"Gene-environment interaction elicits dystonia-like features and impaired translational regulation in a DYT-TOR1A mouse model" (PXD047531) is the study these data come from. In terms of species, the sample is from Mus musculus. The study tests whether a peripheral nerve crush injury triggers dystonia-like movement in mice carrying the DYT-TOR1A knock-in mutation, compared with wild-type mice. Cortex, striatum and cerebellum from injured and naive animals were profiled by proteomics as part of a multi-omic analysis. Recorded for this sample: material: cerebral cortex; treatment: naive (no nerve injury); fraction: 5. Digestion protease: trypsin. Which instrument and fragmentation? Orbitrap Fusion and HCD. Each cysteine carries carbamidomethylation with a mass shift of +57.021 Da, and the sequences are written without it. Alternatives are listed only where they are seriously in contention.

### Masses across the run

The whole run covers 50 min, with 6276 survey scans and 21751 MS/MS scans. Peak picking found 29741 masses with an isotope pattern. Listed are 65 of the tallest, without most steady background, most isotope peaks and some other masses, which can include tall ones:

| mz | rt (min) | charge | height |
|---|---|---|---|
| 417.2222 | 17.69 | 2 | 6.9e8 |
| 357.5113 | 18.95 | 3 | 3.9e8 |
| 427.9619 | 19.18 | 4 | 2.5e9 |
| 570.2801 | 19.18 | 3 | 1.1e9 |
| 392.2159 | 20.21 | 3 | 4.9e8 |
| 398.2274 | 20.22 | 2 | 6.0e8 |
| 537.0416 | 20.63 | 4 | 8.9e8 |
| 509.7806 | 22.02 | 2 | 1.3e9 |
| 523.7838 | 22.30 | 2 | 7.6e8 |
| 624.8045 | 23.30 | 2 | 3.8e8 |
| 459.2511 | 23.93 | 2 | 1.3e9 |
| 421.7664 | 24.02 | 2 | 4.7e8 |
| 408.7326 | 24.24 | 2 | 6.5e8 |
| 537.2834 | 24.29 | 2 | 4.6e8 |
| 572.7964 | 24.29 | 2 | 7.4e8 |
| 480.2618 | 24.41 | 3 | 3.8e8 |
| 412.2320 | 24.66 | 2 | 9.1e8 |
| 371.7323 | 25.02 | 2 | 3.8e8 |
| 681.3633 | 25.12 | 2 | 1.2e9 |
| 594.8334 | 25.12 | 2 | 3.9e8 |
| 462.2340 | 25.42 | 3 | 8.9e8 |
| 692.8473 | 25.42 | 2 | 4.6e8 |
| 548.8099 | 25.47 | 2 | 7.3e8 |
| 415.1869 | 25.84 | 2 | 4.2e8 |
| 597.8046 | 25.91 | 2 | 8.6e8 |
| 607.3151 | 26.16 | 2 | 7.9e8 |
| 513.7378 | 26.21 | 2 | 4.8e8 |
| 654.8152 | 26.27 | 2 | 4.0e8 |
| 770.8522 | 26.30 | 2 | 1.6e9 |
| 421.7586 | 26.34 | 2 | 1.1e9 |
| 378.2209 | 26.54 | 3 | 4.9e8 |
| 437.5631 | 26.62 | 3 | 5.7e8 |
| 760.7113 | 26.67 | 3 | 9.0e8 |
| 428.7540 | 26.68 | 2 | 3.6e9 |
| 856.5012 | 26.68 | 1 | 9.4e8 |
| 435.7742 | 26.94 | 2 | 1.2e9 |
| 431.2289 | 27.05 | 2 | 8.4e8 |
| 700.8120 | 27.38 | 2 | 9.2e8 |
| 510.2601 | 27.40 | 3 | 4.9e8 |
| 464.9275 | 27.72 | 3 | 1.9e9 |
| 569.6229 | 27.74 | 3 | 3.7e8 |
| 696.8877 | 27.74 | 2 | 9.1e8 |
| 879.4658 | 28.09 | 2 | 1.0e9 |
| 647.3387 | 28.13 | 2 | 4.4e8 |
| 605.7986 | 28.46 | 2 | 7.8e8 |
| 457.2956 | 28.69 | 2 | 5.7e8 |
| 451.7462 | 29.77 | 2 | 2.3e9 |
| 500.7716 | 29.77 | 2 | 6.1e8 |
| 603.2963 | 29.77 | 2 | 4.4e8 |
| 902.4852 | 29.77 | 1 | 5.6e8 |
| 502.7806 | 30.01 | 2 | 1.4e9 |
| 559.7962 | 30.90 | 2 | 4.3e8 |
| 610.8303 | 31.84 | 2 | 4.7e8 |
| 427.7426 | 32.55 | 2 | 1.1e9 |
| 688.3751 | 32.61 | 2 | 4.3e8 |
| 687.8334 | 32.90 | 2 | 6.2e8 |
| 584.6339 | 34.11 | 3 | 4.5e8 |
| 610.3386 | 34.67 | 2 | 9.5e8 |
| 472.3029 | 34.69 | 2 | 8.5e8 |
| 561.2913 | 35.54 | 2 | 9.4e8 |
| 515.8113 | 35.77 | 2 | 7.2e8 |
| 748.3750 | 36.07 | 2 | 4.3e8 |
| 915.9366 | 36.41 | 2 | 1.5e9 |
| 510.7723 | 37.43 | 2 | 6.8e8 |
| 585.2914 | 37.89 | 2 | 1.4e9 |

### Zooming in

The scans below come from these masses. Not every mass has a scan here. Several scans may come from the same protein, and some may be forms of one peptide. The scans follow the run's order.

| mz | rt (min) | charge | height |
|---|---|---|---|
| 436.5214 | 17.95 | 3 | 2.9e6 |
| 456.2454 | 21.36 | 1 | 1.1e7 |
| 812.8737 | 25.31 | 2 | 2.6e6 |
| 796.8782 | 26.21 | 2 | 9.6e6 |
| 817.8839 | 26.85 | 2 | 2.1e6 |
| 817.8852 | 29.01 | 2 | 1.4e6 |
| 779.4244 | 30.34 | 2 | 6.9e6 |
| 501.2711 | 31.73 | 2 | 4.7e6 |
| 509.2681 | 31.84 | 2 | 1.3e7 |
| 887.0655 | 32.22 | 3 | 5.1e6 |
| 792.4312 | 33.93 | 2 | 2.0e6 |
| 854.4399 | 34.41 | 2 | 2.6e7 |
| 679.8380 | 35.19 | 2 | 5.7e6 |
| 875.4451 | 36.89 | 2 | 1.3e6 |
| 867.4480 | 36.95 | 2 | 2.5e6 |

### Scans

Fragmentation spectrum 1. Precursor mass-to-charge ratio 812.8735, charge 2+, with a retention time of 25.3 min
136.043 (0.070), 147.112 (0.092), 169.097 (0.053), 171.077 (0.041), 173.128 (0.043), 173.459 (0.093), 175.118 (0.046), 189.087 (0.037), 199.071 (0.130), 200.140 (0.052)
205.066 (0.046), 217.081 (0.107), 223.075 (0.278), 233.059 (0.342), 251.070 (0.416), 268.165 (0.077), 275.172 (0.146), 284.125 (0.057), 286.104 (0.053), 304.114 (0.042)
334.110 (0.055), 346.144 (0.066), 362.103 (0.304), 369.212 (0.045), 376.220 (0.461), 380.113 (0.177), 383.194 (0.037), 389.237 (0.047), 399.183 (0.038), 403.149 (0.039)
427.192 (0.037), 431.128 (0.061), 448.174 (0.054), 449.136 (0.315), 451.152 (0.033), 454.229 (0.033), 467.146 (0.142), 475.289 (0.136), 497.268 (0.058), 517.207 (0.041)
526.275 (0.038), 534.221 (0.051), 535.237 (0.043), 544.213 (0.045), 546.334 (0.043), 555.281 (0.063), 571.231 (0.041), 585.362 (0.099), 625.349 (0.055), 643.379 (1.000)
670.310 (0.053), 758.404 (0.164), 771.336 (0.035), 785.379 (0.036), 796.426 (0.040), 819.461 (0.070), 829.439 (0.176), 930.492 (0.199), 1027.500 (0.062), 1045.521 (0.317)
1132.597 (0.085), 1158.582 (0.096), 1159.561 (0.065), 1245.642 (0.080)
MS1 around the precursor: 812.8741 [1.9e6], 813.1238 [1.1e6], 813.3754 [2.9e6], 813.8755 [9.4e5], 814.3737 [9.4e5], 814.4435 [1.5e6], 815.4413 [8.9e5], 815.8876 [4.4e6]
Interpreted peaks: 147.112 = y1 +K; 275.172 = y3 +GA; 376.220 = y4 +T; 475.289 = y5 +V; 643.379 = y7 +PA; 758.404 = y8 +D; 829.439 = y9 +A; 930.492 = y10 +T; 1045.521 = y11 +D; 1245.642 = y13 +SL; 251.070 = b2 +M[Dioxidation]S; 380.113 = b3 +E; 467.146 = b4 +S; 200.140 = y2-18; 1027.500 = y11-18; 233.059 = b2-18; 362.103 = b3-18; 449.136 = b4-18; 136.043 = a1; 223.075 = a2; 169.097 = int. PA; 189.087 = int. SE-28; 199.071 = int. SE-18; 217.081 = int. SE; 268.165 = int. PAV; 284.125 = int. ADP; 286.104 = int. SES-18; 304.114 = int. SES; 369.212 = int. PAVT; 383.194 = int. DPAV; 403.149 = int. DTAD
Proposed sequence: M[Dioxidation]SESLDTADPAVTGAK, probability 85%

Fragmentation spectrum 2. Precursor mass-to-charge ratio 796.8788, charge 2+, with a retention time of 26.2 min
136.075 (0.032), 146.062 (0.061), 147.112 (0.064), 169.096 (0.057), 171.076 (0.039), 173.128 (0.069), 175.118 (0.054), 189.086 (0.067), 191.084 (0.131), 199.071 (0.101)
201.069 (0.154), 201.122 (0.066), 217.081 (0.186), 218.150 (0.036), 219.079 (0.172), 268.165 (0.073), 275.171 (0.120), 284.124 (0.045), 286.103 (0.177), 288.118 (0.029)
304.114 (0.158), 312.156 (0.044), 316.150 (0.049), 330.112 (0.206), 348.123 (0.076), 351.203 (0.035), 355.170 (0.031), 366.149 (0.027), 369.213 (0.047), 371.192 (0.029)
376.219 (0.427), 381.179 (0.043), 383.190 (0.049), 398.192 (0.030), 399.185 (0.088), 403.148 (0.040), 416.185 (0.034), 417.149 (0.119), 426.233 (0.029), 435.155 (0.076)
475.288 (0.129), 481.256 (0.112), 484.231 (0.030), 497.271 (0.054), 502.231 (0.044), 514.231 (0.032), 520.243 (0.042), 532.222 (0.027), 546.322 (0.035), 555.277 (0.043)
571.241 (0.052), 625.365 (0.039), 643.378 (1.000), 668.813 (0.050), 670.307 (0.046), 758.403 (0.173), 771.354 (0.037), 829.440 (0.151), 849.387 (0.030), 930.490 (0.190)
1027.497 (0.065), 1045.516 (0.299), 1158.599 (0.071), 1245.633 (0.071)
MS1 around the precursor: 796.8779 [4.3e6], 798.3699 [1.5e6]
Compared with scan 1, this peptide measures about 31.99 Da lighter. Shared peaks include that scan's y4, y5, y7, y8, y9, y10, y11 and y13. Shifted by that mass: scan 1's b2 to 219.079, b3 to 348.123, b4 to 435.155.
Interpreted peaks: 147.112 = y1 +K; 218.150 = y2 +A; 275.171 = y3 +G; 376.219 = y4 +T; 475.288 = y5 +V; 546.322 = y6 +A; 643.378 = y7 +P; 758.403 = y8 +D; 829.440 = y9 +A; 930.490 = y10 +T; 1045.516 = y11 +D; 1158.599 = y12 +L; 1245.633 = y13 +S; 219.079 = b2 +MS; 348.123 = b3 +E; 435.155 = b4 +S; 201.122 = y2-17; 625.365 = y7-18; 371.192 = y8-17^2; 1027.497 = y11-18; 201.069 = b2-18; 330.112 = b3-18; 417.149 = b4-18; 191.084 = a2; 169.096 = int. PA; 189.086 = int. SE-28; 199.071 = int. SE-18; 217.081 = int. SE; 268.165 = int. PAV; 284.124 = int. ADP; 286.103 = int. SES-18; 288.118 = int. DTA; 304.114 = int. SES; 316.150 = int. SLD; 369.213 = int. PAVT; 383.190 = int. DPAV; 403.148 = int. DTAD; 426.233 = int. PAVTG; 497.271 = int. PAVTGA
Proposed sequence: MSESLDTADPAVTGAK, probability 99%

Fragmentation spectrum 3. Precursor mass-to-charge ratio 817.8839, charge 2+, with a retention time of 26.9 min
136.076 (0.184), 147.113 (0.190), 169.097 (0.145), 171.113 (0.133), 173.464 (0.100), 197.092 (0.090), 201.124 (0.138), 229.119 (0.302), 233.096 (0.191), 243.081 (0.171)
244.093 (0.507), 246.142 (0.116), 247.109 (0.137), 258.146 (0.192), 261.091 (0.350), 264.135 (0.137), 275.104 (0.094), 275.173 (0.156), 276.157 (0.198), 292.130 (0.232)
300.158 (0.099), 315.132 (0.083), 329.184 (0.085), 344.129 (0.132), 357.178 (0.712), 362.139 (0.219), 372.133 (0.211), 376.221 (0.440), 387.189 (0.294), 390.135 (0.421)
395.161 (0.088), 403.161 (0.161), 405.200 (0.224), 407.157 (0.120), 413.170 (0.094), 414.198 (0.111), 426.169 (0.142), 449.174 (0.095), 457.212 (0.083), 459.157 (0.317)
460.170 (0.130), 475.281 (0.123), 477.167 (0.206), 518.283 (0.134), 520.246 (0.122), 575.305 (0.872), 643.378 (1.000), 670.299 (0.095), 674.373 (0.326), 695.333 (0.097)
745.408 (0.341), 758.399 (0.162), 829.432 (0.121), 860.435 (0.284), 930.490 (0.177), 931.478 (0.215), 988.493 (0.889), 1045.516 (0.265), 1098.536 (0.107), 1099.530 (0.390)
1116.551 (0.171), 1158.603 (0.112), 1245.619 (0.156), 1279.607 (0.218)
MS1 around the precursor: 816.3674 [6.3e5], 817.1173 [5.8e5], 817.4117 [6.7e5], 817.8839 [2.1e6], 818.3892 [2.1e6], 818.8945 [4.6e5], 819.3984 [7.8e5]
Relative to scan 2, this peptide measures about 42.01 Da heavier. The peaks in common include that scan's y5, y7, y8, y9, y10, y11, y12 and y13. Moved by the same mass: scan 2's b2 to 261.091, b3 to 390.135, b4 to 477.167.
Interpreted peaks: 147.113 = y1 +K; 275.173 = y3 +GA; 376.221 = y4 +T; 475.281 = y5 +V; 643.378 = y7 +PA; 758.399 = y8 +D; 829.432 = y9 +A; 930.490 = y10 +T; 1045.516 = y11 +D; 1158.603 = y12 +L; 1245.619 = y13 +S; 261.091 = b2 +[Delta:H(2)C(2)]-M[Oxidation]S; 390.135 = b3 +E; 477.167 = b4 +S; 201.124 = y2-17; 258.146 = y3-17; 197.092 = b2-64; 243.081 = b2-18; 413.170 = b4-64; 459.157 = b4-18; 233.096 = a2; 362.139 = a3; 449.174 = a4; 329.184 = int. AVTG
Proposed sequence: [Delta:H(2)C(2)]-M[Oxidation]SESLDTADPAVTGAK, probability 90%

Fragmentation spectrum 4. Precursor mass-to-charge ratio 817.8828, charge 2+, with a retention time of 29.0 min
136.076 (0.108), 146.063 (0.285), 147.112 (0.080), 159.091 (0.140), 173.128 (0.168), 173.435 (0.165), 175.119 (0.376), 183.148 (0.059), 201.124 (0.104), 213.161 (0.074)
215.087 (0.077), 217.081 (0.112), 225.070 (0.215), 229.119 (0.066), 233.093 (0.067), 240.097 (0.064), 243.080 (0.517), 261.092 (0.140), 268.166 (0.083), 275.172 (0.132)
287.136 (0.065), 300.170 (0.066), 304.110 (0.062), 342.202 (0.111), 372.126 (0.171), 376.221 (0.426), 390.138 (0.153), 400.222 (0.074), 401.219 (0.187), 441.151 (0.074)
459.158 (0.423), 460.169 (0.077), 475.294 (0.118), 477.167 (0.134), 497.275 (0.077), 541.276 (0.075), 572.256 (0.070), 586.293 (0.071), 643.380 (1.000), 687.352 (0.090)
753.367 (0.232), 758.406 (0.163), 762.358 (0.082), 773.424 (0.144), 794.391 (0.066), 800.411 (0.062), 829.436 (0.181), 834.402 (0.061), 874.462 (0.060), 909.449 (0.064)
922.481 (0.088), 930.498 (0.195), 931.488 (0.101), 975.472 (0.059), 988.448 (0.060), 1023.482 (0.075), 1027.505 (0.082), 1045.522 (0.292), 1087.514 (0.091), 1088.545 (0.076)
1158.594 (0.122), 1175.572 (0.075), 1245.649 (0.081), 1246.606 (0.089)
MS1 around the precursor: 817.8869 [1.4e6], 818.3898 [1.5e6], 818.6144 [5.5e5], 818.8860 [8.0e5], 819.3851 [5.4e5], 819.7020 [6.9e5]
Against scan 2, the neutral mass is about 42.01 Da heavier. The peaks in common include scan 2's y5, y7, y8, y9, y10, y11, y12 and y13. Moved by the same mass: scan 2's b2 to 261.092, b3 to 390.138, b4 to 477.167.
Interpreted peaks: 147.112 = y1 +K; 275.172 = y3 +GA; 376.221 = y4 +T; 475.294 = y5 +V; 643.380 = y7 +PA; 758.406 = y8 +D; 829.436 = y9 +A; 930.498 = y10 +T; 1045.522 = y11 +D; 1158.594 = y12 +L; 1245.649 = y13 +S; 261.092 = b2 +[Acetyl]-MS; 390.138 = b3 +E; 477.167 = b4 +S; 201.124 = y2-17; 1027.505 = y11-18; 243.080 = b2-18; 372.126 = b3-18; 459.158 = b4-18; 146.063 = a1; 233.093 = a2; 217.081 = int. SE; 229.119 = int. LD; 268.166 = int. PAV; 497.275 = int. PAVTGA
Proposed sequence: [Acetyl]-MSESLDTADPAVTGAK, probability 90%

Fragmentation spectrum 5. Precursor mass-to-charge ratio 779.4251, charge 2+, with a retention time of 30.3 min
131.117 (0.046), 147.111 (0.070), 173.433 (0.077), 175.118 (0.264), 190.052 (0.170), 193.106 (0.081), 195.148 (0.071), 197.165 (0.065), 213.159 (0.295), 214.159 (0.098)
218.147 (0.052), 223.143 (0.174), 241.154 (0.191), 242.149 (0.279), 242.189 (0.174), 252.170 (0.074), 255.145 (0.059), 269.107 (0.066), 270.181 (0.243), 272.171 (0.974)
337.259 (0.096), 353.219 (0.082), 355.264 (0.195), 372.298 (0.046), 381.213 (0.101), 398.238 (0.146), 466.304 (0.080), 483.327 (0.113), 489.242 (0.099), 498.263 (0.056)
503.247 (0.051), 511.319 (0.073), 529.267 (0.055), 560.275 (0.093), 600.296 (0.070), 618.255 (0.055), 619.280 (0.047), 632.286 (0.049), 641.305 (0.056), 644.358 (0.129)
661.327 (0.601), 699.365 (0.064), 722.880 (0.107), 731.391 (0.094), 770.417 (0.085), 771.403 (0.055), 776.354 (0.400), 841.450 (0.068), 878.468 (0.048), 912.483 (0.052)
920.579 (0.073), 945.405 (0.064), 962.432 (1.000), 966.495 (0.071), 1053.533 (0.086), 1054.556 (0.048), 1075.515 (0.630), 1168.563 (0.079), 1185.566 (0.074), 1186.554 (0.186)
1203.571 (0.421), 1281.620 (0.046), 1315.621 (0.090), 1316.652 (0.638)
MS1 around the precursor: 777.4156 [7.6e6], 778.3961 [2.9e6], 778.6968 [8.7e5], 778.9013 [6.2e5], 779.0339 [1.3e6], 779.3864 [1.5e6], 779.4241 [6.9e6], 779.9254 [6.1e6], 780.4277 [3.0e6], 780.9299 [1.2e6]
Interpreted peaks: 175.118 = y1 +R; 489.242 = y4 +GQE; 560.275 = y5 +A; 661.327 = y6 +T; 776.354 = y7 +D; 962.432 = y8 +W; 1075.515 = y9 +I; 1203.571 = y10 +Q; 1316.652 = y11 +L; 722.880 = y12^2 +K; 242.189 = b2 +IK; 355.264 = b3 +L; 483.327 = b4 +Q; 945.405 = y8-17; 529.267 = y9-18^2; 1185.566 = y10-18; 1186.554 = y10-17; 337.259 = b3-18; 466.304 = b4-17; 770.417 = prec-18^2; 242.149 = int. LQ
Proposed sequence: IKLQIWDTAGQER, probability 95%

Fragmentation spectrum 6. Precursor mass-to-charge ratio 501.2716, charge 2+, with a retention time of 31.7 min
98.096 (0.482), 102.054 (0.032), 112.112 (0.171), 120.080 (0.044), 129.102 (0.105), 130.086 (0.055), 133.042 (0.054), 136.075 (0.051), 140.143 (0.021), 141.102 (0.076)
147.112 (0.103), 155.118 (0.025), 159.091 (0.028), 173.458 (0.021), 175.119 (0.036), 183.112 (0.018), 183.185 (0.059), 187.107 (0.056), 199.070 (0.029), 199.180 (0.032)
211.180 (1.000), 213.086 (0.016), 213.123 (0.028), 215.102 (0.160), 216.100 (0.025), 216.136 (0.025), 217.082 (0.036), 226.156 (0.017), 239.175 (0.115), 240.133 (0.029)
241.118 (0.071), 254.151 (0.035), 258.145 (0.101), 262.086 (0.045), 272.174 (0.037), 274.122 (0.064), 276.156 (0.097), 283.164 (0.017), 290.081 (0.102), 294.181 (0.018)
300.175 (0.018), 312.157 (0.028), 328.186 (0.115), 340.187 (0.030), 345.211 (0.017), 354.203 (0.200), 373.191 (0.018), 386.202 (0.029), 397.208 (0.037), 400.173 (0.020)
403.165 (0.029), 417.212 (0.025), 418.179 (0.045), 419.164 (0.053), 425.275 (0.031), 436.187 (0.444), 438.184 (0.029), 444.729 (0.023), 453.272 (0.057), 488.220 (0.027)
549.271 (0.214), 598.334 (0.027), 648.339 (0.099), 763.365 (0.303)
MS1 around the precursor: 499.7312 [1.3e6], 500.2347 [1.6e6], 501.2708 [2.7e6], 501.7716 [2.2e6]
Interpreted peaks: 147.112 = y1 +K; 276.156 = y2 +E; 436.187 = y3 +C; 549.271 = y4 +I; 648.339 = y5 +V; 763.365 = y6 +D; 239.175 = b2 +[Delta:H(2)C(2)]-LV; 354.203 = b3 +D; 453.272 = b4 +V; 129.102 = y1-18; 130.086 = y1-17; 258.145 = y2-18; 418.179 = y3-18; 419.164 = y3-17; 112.112 = a1; 211.180 = a2; 425.275 = a4; 187.107 = int. VD-28; 215.102 = int. VD; 262.086 = int. CE-28; 274.122 = int. IC; 290.081 = int. CE; 328.186 = int. DVI; 373.191 = int. VIC; 403.165 = int. ICE; 488.220 = int. DVIC; 102.054 = E immonium; 133.042 = C(cam) immonium
Proposed sequence: [Delta:H(2)C(2)]-LVDVICEK, probability 90%

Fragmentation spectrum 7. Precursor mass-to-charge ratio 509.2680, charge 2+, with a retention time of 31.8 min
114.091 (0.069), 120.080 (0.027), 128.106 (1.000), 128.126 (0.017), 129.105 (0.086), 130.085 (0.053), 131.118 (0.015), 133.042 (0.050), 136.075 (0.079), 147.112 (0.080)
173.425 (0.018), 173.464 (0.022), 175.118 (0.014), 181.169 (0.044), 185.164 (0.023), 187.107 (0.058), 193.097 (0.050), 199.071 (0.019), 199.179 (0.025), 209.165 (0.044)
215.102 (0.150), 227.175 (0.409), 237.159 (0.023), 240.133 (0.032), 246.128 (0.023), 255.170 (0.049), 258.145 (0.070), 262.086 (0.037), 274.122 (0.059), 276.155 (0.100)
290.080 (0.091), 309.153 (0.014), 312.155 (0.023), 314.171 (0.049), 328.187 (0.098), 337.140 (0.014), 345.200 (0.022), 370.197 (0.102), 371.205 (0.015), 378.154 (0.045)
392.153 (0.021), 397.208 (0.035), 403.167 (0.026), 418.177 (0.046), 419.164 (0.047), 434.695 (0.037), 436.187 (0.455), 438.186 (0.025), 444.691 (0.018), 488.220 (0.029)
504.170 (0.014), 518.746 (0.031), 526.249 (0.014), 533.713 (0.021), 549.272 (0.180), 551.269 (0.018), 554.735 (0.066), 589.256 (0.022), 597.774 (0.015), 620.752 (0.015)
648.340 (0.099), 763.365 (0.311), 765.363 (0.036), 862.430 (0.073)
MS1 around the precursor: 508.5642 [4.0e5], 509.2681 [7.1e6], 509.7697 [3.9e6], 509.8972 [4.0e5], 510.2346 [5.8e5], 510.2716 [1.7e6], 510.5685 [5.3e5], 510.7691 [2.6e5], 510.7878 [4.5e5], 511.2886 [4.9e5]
Against scan 6, this peptide measures about 15.99 Da heavier. Recurring here: scan 6's y1, y2, y3, y4, y5 and y6. Shifted by that mass: scan 6's b2 to 255.170, b3 to 370.197.
Interpreted peaks: 147.112 = y1 +K; 276.155 = y2 +E; 436.187 = y3 +C; 549.272 = y4 +I; 648.340 = y5 +V; 763.365 = y6 +D; 862.430 = y7 +V; 255.170 = b2 +[Acetyl]-LV; 370.197 = b3 +D; 130.085 = y1-17; 258.145 = y2-18; 418.177 = y3-18; 419.164 = y3-17; 237.159 = b2-18; 128.106 = a1; 227.175 = a2; 187.107 = int. VD-28; 215.102 = int. VD; 246.128 = int. IC-28; 262.086 = int. CE-28; 274.122 = int. IC; 290.080 = int. CE; 314.171 = int. VDV; 328.187 = int. DVI; 403.167 = int. ICE; 488.220 = int. DVIC; 133.042 = C(cam) immonium
Proposed sequence: [Acetyl]-LVDVICEK, probability 90%

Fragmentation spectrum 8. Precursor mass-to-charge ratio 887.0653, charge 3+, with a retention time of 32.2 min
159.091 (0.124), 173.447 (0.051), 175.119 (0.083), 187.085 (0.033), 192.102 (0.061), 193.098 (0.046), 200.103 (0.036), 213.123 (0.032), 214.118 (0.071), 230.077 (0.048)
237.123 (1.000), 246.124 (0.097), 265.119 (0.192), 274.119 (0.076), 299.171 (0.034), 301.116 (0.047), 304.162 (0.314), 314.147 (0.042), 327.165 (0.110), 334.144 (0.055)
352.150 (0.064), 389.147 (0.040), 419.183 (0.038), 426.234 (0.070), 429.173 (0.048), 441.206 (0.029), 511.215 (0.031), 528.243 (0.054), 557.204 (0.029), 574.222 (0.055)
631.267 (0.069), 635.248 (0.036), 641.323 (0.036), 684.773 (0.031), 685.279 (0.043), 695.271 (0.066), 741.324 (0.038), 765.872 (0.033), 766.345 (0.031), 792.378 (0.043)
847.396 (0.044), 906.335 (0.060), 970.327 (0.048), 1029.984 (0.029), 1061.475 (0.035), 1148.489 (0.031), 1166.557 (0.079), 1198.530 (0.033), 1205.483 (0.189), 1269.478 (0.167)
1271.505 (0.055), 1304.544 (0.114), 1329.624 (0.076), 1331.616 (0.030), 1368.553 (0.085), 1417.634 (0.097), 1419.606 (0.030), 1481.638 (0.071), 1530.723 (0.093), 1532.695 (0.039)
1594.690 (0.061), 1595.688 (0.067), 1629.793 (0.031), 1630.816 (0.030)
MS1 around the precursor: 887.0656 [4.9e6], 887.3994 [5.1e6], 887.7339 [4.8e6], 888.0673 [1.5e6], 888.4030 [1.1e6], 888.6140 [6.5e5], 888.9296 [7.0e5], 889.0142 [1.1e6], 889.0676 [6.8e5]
Interpreted peaks: 175.119 = y1 +R; 304.162 = y2 +E; 419.183 = y3 +D; 695.271 = y5 +M[Oxidation]E; 970.327 = y7 +CD; 1269.478 = y10 +GNK; 635.248 = y10^2; 1368.553 = y11 +V; 684.773 = y11^2; 1481.638 = y12 +L; 741.324 = y12^2; 1594.690 = y13 +L; 847.396 = y14^2 +V; 1061.475 = y18^2; 265.119 = b2 +TY; 352.150 = b3 +S; 631.267 = y5-64; 1205.483 = y10-64; 1417.634 = y12-64; 1530.723 = y13-64; 1629.793 = y14-64; 334.144 = b3-18; 237.123 = a2; 200.103 = int. AQ; 230.077 = int. DN; 246.124 = int. SW-28; 274.119 = int. SW; 299.171 = int. AQV; 301.116 = int. DNA; 314.147 = int. NAQ; 389.147 = int. SWD; 429.173 = int. DNAQ; 159.091 = W immonium; 685.279 = y11^2 iso1; 1595.688 = y13 iso1
Proposed sequence: TYSWDNAQVLLVGNKCDM[Oxidation]EDER, probability 99%

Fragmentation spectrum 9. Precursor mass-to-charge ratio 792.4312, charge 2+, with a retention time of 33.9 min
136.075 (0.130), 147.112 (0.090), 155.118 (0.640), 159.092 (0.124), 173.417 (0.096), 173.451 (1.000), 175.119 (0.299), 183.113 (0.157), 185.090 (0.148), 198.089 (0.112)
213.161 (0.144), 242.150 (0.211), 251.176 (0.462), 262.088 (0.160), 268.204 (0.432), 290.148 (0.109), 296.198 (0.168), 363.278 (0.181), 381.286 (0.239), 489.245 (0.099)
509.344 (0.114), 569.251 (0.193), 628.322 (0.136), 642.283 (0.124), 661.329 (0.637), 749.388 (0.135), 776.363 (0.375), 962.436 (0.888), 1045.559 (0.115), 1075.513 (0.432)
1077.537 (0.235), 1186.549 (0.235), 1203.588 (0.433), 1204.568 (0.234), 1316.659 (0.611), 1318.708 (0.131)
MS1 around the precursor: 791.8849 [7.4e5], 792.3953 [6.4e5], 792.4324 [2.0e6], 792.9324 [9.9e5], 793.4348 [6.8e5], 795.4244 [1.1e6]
Relative to scan 5, this peptide measures about 26.01 Da heavier. The peaks in common include scan 5's y1, y4, y6, y7, y8, y9, y10 and y11. Moved by the same mass: scan 5's b2 to 268.204, b3 to 381.286, b4 to 509.344.
Interpreted peaks: 175.119 = y1 +R; 489.245 = y4 +GQE; 661.329 = y6 +TA; 776.363 = y7 +D; 962.436 = y8 +W; 1075.513 = y9 +I; 1203.588 = y10 +Q; 1316.659 = y11 +L; 268.204 = b2 +[Delta:H(2)C(2)]-IK; 381.286 = b3 +L; 509.344 = b4 +Q; 1186.549 = y10-17; 251.176 = b2-17; 363.278 = b3-18; 242.150 = int. LQ; 159.092 = W immonium
Proposed sequence: [Delta:H(2)C(2)]-IKLQIWDTAGQER, probability 70%

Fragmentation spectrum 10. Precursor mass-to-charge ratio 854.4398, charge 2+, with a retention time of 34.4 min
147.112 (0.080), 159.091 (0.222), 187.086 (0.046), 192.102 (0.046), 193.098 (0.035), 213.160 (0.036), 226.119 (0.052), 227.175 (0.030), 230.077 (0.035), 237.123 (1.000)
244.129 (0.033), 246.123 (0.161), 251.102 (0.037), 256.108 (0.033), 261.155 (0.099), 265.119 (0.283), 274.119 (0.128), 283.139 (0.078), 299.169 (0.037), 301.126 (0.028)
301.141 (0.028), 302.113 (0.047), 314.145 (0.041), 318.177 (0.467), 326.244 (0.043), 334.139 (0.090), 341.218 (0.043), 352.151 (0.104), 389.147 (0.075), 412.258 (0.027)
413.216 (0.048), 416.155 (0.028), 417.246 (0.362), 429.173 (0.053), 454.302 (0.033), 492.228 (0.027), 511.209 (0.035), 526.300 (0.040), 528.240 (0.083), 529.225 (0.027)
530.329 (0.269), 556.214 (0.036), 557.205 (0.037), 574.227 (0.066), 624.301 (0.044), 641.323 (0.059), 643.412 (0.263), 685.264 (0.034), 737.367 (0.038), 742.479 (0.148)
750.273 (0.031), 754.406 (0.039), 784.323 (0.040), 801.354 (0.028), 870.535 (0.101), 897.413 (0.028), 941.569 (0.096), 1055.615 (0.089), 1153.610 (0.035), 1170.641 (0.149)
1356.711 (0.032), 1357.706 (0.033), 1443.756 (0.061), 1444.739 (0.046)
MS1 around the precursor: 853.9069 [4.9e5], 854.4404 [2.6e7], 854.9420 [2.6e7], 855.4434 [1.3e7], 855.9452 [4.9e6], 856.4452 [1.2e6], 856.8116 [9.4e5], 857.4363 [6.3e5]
Relative to scan 8, the neutral mass is about 951.31 Da lighter. The peaks in common include that scan's b2 and b3. Moved by the same mass: scan 8's y10 to 318.177 (y3 here), y11 to 417.246 (y4 here), y12 to 530.329 (y5 here).
Interpreted peaks: 147.112 = y1 +K; 261.155 = y2 +N; 318.177 = y3 +G; 417.246 = y4 +V; 530.329 = y5 +L; 643.412 = y6 +L; 742.479 = y7 +V; 870.535 = y8 +Q; 941.569 = y9 +A; 1055.615 = y10 +N; 1170.641 = y11 +D; 1356.711 = y12 +W; 1443.756 = y13 +S; 265.119 = b2 +TY; 352.151 = b3 +S; 244.129 = y2-17; 1153.610 = y11-17; 334.139 = b3-18; 750.273 = b6-17; 237.123 = a2; 213.160 = int. VL; 227.175 = int. LL; 230.077 = int. DN; 246.123 = int. SW-28; 251.102 = int. YS; 256.108 = int. SW-18; 274.119 = int. SW; 299.169 = int. AQV; 302.113 = int. WD; 314.145 = int. NAQ; 326.244 = int. VLL; 341.218 = int. QVL; 389.147 = int. SWD; 412.258 = int. AQVL; 413.216 = int. NAQV; 416.155 = int. WDN; 429.173 = int. DNAQ; 454.302 = int. QVLL; 159.091 = W immonium; 1357.706 = y12 iso1
Proposed sequence: TYSWDNAQVLLVGNK, probability 70% / TYSWDNAQVILVGNK, probability 25%
Leucine and isoleucine cannot be told apart here.

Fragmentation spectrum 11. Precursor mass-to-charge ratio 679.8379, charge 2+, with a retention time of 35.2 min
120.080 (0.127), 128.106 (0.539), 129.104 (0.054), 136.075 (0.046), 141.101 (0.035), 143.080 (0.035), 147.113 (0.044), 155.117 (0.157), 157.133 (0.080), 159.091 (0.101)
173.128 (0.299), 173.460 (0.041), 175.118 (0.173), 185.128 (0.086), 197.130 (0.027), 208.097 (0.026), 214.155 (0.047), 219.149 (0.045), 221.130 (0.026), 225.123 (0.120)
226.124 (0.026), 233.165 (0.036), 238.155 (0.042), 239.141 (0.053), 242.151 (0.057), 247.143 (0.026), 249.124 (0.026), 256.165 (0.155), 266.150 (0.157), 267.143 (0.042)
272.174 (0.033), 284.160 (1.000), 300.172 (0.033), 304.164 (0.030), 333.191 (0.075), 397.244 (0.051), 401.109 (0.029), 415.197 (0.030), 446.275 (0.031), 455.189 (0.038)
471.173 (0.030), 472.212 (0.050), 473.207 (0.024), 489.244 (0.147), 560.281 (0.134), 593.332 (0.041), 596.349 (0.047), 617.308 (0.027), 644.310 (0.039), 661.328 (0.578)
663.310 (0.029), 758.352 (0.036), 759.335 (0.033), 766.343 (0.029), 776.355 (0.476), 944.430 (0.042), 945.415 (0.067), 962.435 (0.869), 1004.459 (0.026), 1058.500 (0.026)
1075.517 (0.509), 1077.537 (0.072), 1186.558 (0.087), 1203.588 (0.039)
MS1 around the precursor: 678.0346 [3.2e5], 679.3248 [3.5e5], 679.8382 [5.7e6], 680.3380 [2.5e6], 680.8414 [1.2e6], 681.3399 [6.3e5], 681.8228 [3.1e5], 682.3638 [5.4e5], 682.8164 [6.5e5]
Relative to scan 5, the neutral mass is about 199.17 Da lighter. Recurring here: scan 5's y1, y4, y5, y6, y7, y8, y9 and y10. Moved by the same mass: that scan's b4 to 284.160 (b2 here).
Interpreted peaks: 175.118 = y1 +R; 304.164 = y2 +E; 489.244 = y4 +GQ; 560.281 = y5 +A; 661.328 = y6 +T; 776.355 = y7 +D; 962.435 = y8 +W; 1075.517 = y9 +I; 1203.588 = y10 +Q; 284.160 = b2 +[Acetyl]-LQ; 397.244 = b3 +I; 415.197 = y3-17; 472.212 = y4-17; 644.310 = y6-17; 758.352 = y7-18; 759.335 = y7-17; 944.430 = y8-18; 945.415 = y8-17; 473.207 = y8-17^2; 1058.500 = y9-17; 1186.558 = y10-17; 266.150 = b2-18; 128.106 = a1; 256.165 = a2; 214.155 = int. QI-28; 242.151 = int. QI; 300.172 = int. IW; 159.091 = W immonium
Proposed sequence: [Acetyl]-LQIWDTAGQER, probability 80%

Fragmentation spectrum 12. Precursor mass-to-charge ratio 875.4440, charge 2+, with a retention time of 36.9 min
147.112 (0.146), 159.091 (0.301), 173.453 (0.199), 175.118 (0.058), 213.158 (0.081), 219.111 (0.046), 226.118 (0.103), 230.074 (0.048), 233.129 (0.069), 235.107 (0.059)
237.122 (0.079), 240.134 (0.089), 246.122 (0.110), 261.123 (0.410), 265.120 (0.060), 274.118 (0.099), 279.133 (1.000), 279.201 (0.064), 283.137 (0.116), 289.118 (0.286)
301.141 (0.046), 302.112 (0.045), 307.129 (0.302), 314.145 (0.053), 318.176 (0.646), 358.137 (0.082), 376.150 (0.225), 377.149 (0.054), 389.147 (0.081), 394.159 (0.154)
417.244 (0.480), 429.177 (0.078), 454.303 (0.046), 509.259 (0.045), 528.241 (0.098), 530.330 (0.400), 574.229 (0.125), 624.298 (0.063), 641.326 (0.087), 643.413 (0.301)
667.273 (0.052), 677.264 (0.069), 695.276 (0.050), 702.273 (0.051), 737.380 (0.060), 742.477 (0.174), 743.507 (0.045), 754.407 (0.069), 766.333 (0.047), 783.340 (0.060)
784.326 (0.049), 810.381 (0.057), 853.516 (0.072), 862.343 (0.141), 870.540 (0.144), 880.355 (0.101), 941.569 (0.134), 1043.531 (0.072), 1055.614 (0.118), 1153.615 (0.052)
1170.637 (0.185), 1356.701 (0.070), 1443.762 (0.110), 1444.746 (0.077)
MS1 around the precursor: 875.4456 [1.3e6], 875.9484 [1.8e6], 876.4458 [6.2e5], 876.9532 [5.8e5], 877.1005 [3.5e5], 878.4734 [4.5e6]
Interpreted peaks: 147.112 = y1 +K; 318.176 = y3 +GN; 417.244 = y4 +V; 530.330 = y5 +L; 643.413 = y6 +L; 742.477 = y7 +V; 870.540 = y8 +Q; 941.569 = y9 +A; 1055.614 = y10 +N; 1170.637 = y11 +D; 1356.701 = y12 +W; 1443.762 = y13 +S; 307.129 = b2 +[Acetyl]-TY; 394.159 = b3 +S; 695.276 = b5 +WD; 880.355 = b7 +NA; 853.516 = y8-17; 1153.615 = y11-17; 289.118 = b2-18; 376.150 = b3-18; 677.264 = b5-18; 862.343 = b7-18; 279.133 = a2; 667.273 = a5; 213.158 = int. VL; 246.122 = int. SW-28; 274.118 = int. SW; 302.112 = int. WD; 314.145 = int. NAQ; 389.147 = int. SWD; 454.303 = int. QVLL; 159.091 = W immonium
Proposed sequence: [Acetyl]-TYSWDNAQVLLVGNK, probability 70% / [Acetyl]-TYSWDNAQVILVGNK, probability 15%
Leucine and isoleucine cannot be told apart here.

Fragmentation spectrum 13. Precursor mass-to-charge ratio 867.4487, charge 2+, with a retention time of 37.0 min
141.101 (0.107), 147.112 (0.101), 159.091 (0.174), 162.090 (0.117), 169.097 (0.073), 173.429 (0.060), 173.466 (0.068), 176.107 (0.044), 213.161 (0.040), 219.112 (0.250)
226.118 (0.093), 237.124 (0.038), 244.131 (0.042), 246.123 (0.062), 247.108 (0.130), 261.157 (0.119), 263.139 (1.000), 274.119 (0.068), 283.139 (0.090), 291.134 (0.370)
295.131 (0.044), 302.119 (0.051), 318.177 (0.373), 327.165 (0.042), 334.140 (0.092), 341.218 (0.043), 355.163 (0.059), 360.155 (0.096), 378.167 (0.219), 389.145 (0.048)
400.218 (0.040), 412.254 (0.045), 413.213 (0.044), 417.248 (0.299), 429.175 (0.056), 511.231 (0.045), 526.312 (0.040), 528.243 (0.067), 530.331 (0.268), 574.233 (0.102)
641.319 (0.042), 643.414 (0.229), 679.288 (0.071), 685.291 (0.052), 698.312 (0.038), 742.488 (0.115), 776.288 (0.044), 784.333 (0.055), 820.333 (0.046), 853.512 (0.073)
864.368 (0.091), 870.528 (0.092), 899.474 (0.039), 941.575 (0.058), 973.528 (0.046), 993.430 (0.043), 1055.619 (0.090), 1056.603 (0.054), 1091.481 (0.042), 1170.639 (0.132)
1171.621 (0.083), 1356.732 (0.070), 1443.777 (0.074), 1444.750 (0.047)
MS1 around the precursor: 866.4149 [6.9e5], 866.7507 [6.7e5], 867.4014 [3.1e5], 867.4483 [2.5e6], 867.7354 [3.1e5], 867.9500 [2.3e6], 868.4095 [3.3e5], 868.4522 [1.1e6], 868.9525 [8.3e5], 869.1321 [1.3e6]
Interpreted peaks: 147.112 = y1 +K; 261.157 = y2 +N; 318.177 = y3 +G; 417.248 = y4 +V; 530.331 = y5 +L; 643.414 = y6 +L; 742.488 = y7 +V; 870.528 = y8 +Q; 941.575 = y9 +A; 1055.619 = y10 +N; 1170.639 = y11 +D; 1356.732 = y12 +W; 1443.777 = y13 +S; 291.134 = b2 +[Delta:H(2)C(2)]-TY; 378.167 = b3 +S; 864.368 = b7; 1091.481 = b9 +QV; 244.131 = y2-17; 400.218 = y4-17; 853.512 = y8-17; 360.155 = b3-18; 776.288 = b6-17; 263.139 = a2; 213.161 = int. VL; 246.123 = int. SW-28; 274.119 = int. SW; 341.218 = int. QVL; 389.145 = int. SWD; 412.254 = int. AQVL; 413.213 = int. NAQV; 429.175 = int. DNAQ; 159.091 = W immonium
Proposed sequence: [Delta:H(2)C(2)]-TYSWDNAQVLLVGNK, probability 70% / [Delta:H(2)C(2)]-TYSWDNAQVILVGNK, probability 15%
Leucine and isoleucine cannot be told apart here.

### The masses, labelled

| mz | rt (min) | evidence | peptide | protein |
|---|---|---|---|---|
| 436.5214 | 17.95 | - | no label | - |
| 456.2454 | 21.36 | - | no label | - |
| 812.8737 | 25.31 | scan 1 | M[Dioxidation]SESLDTADPAVTGAK | Rab3a |
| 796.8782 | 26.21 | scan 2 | MSESLDTADPAVTGAK | Rab3a |
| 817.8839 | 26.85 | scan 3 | [Delta:H(2)C(2)]-M[Oxidation]SESLDTADPAVTGAK | Rab3a |
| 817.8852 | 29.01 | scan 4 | [Acetyl]-MSESLDTADPAVTGAK | Rab3a |
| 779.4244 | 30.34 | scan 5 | IKLQIWDTAGQER | Rab3a (or a close relative) |
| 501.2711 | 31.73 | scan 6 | [Delta:H(2)C(2)]-LVDVICEK | Rab3a |
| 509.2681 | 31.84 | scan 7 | [Acetyl]-LVDVICEK | Rab3a |
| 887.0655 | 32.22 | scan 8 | TYSWDNAQVLLVGNKCDM[Oxidation]EDER | Rab3a |
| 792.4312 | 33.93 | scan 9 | [Delta:H(2)C(2)]-IKLQIWDTAGQER (uncertain) | Rab3a (or a close relative), if the peptide is right |
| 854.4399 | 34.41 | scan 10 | TYSWDNAQVLLVGNK (I or L uncertain) | Rab3a (or a close relative) |
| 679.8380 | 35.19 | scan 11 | [Acetyl]-LQIWDTAGQER (uncertain) | Rab3a (or a close relative), if the peptide is right |
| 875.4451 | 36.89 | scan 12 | [Acetyl]-TYSWDNAQVLLVGNK (I or L uncertain) | Rab3a (or a close relative) |
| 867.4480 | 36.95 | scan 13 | [Delta:H(2)C(2)]-TYSWDNAQVLLVGNK (I or L uncertain) | Rab3a (or a close relative) |

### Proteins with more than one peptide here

- Scans 1, 2, 3, 4, 5, 6, 7, 8, 10, 12 and 13: 5 peptides of Ras-related protein Rab-3A (Rab3a, P63011). These scans cover residues 71-83, 122-143 and 179-202 of its 220 residues. 2 of the peptides could also come from a close relative. Scans 9 and 11 may belong here too.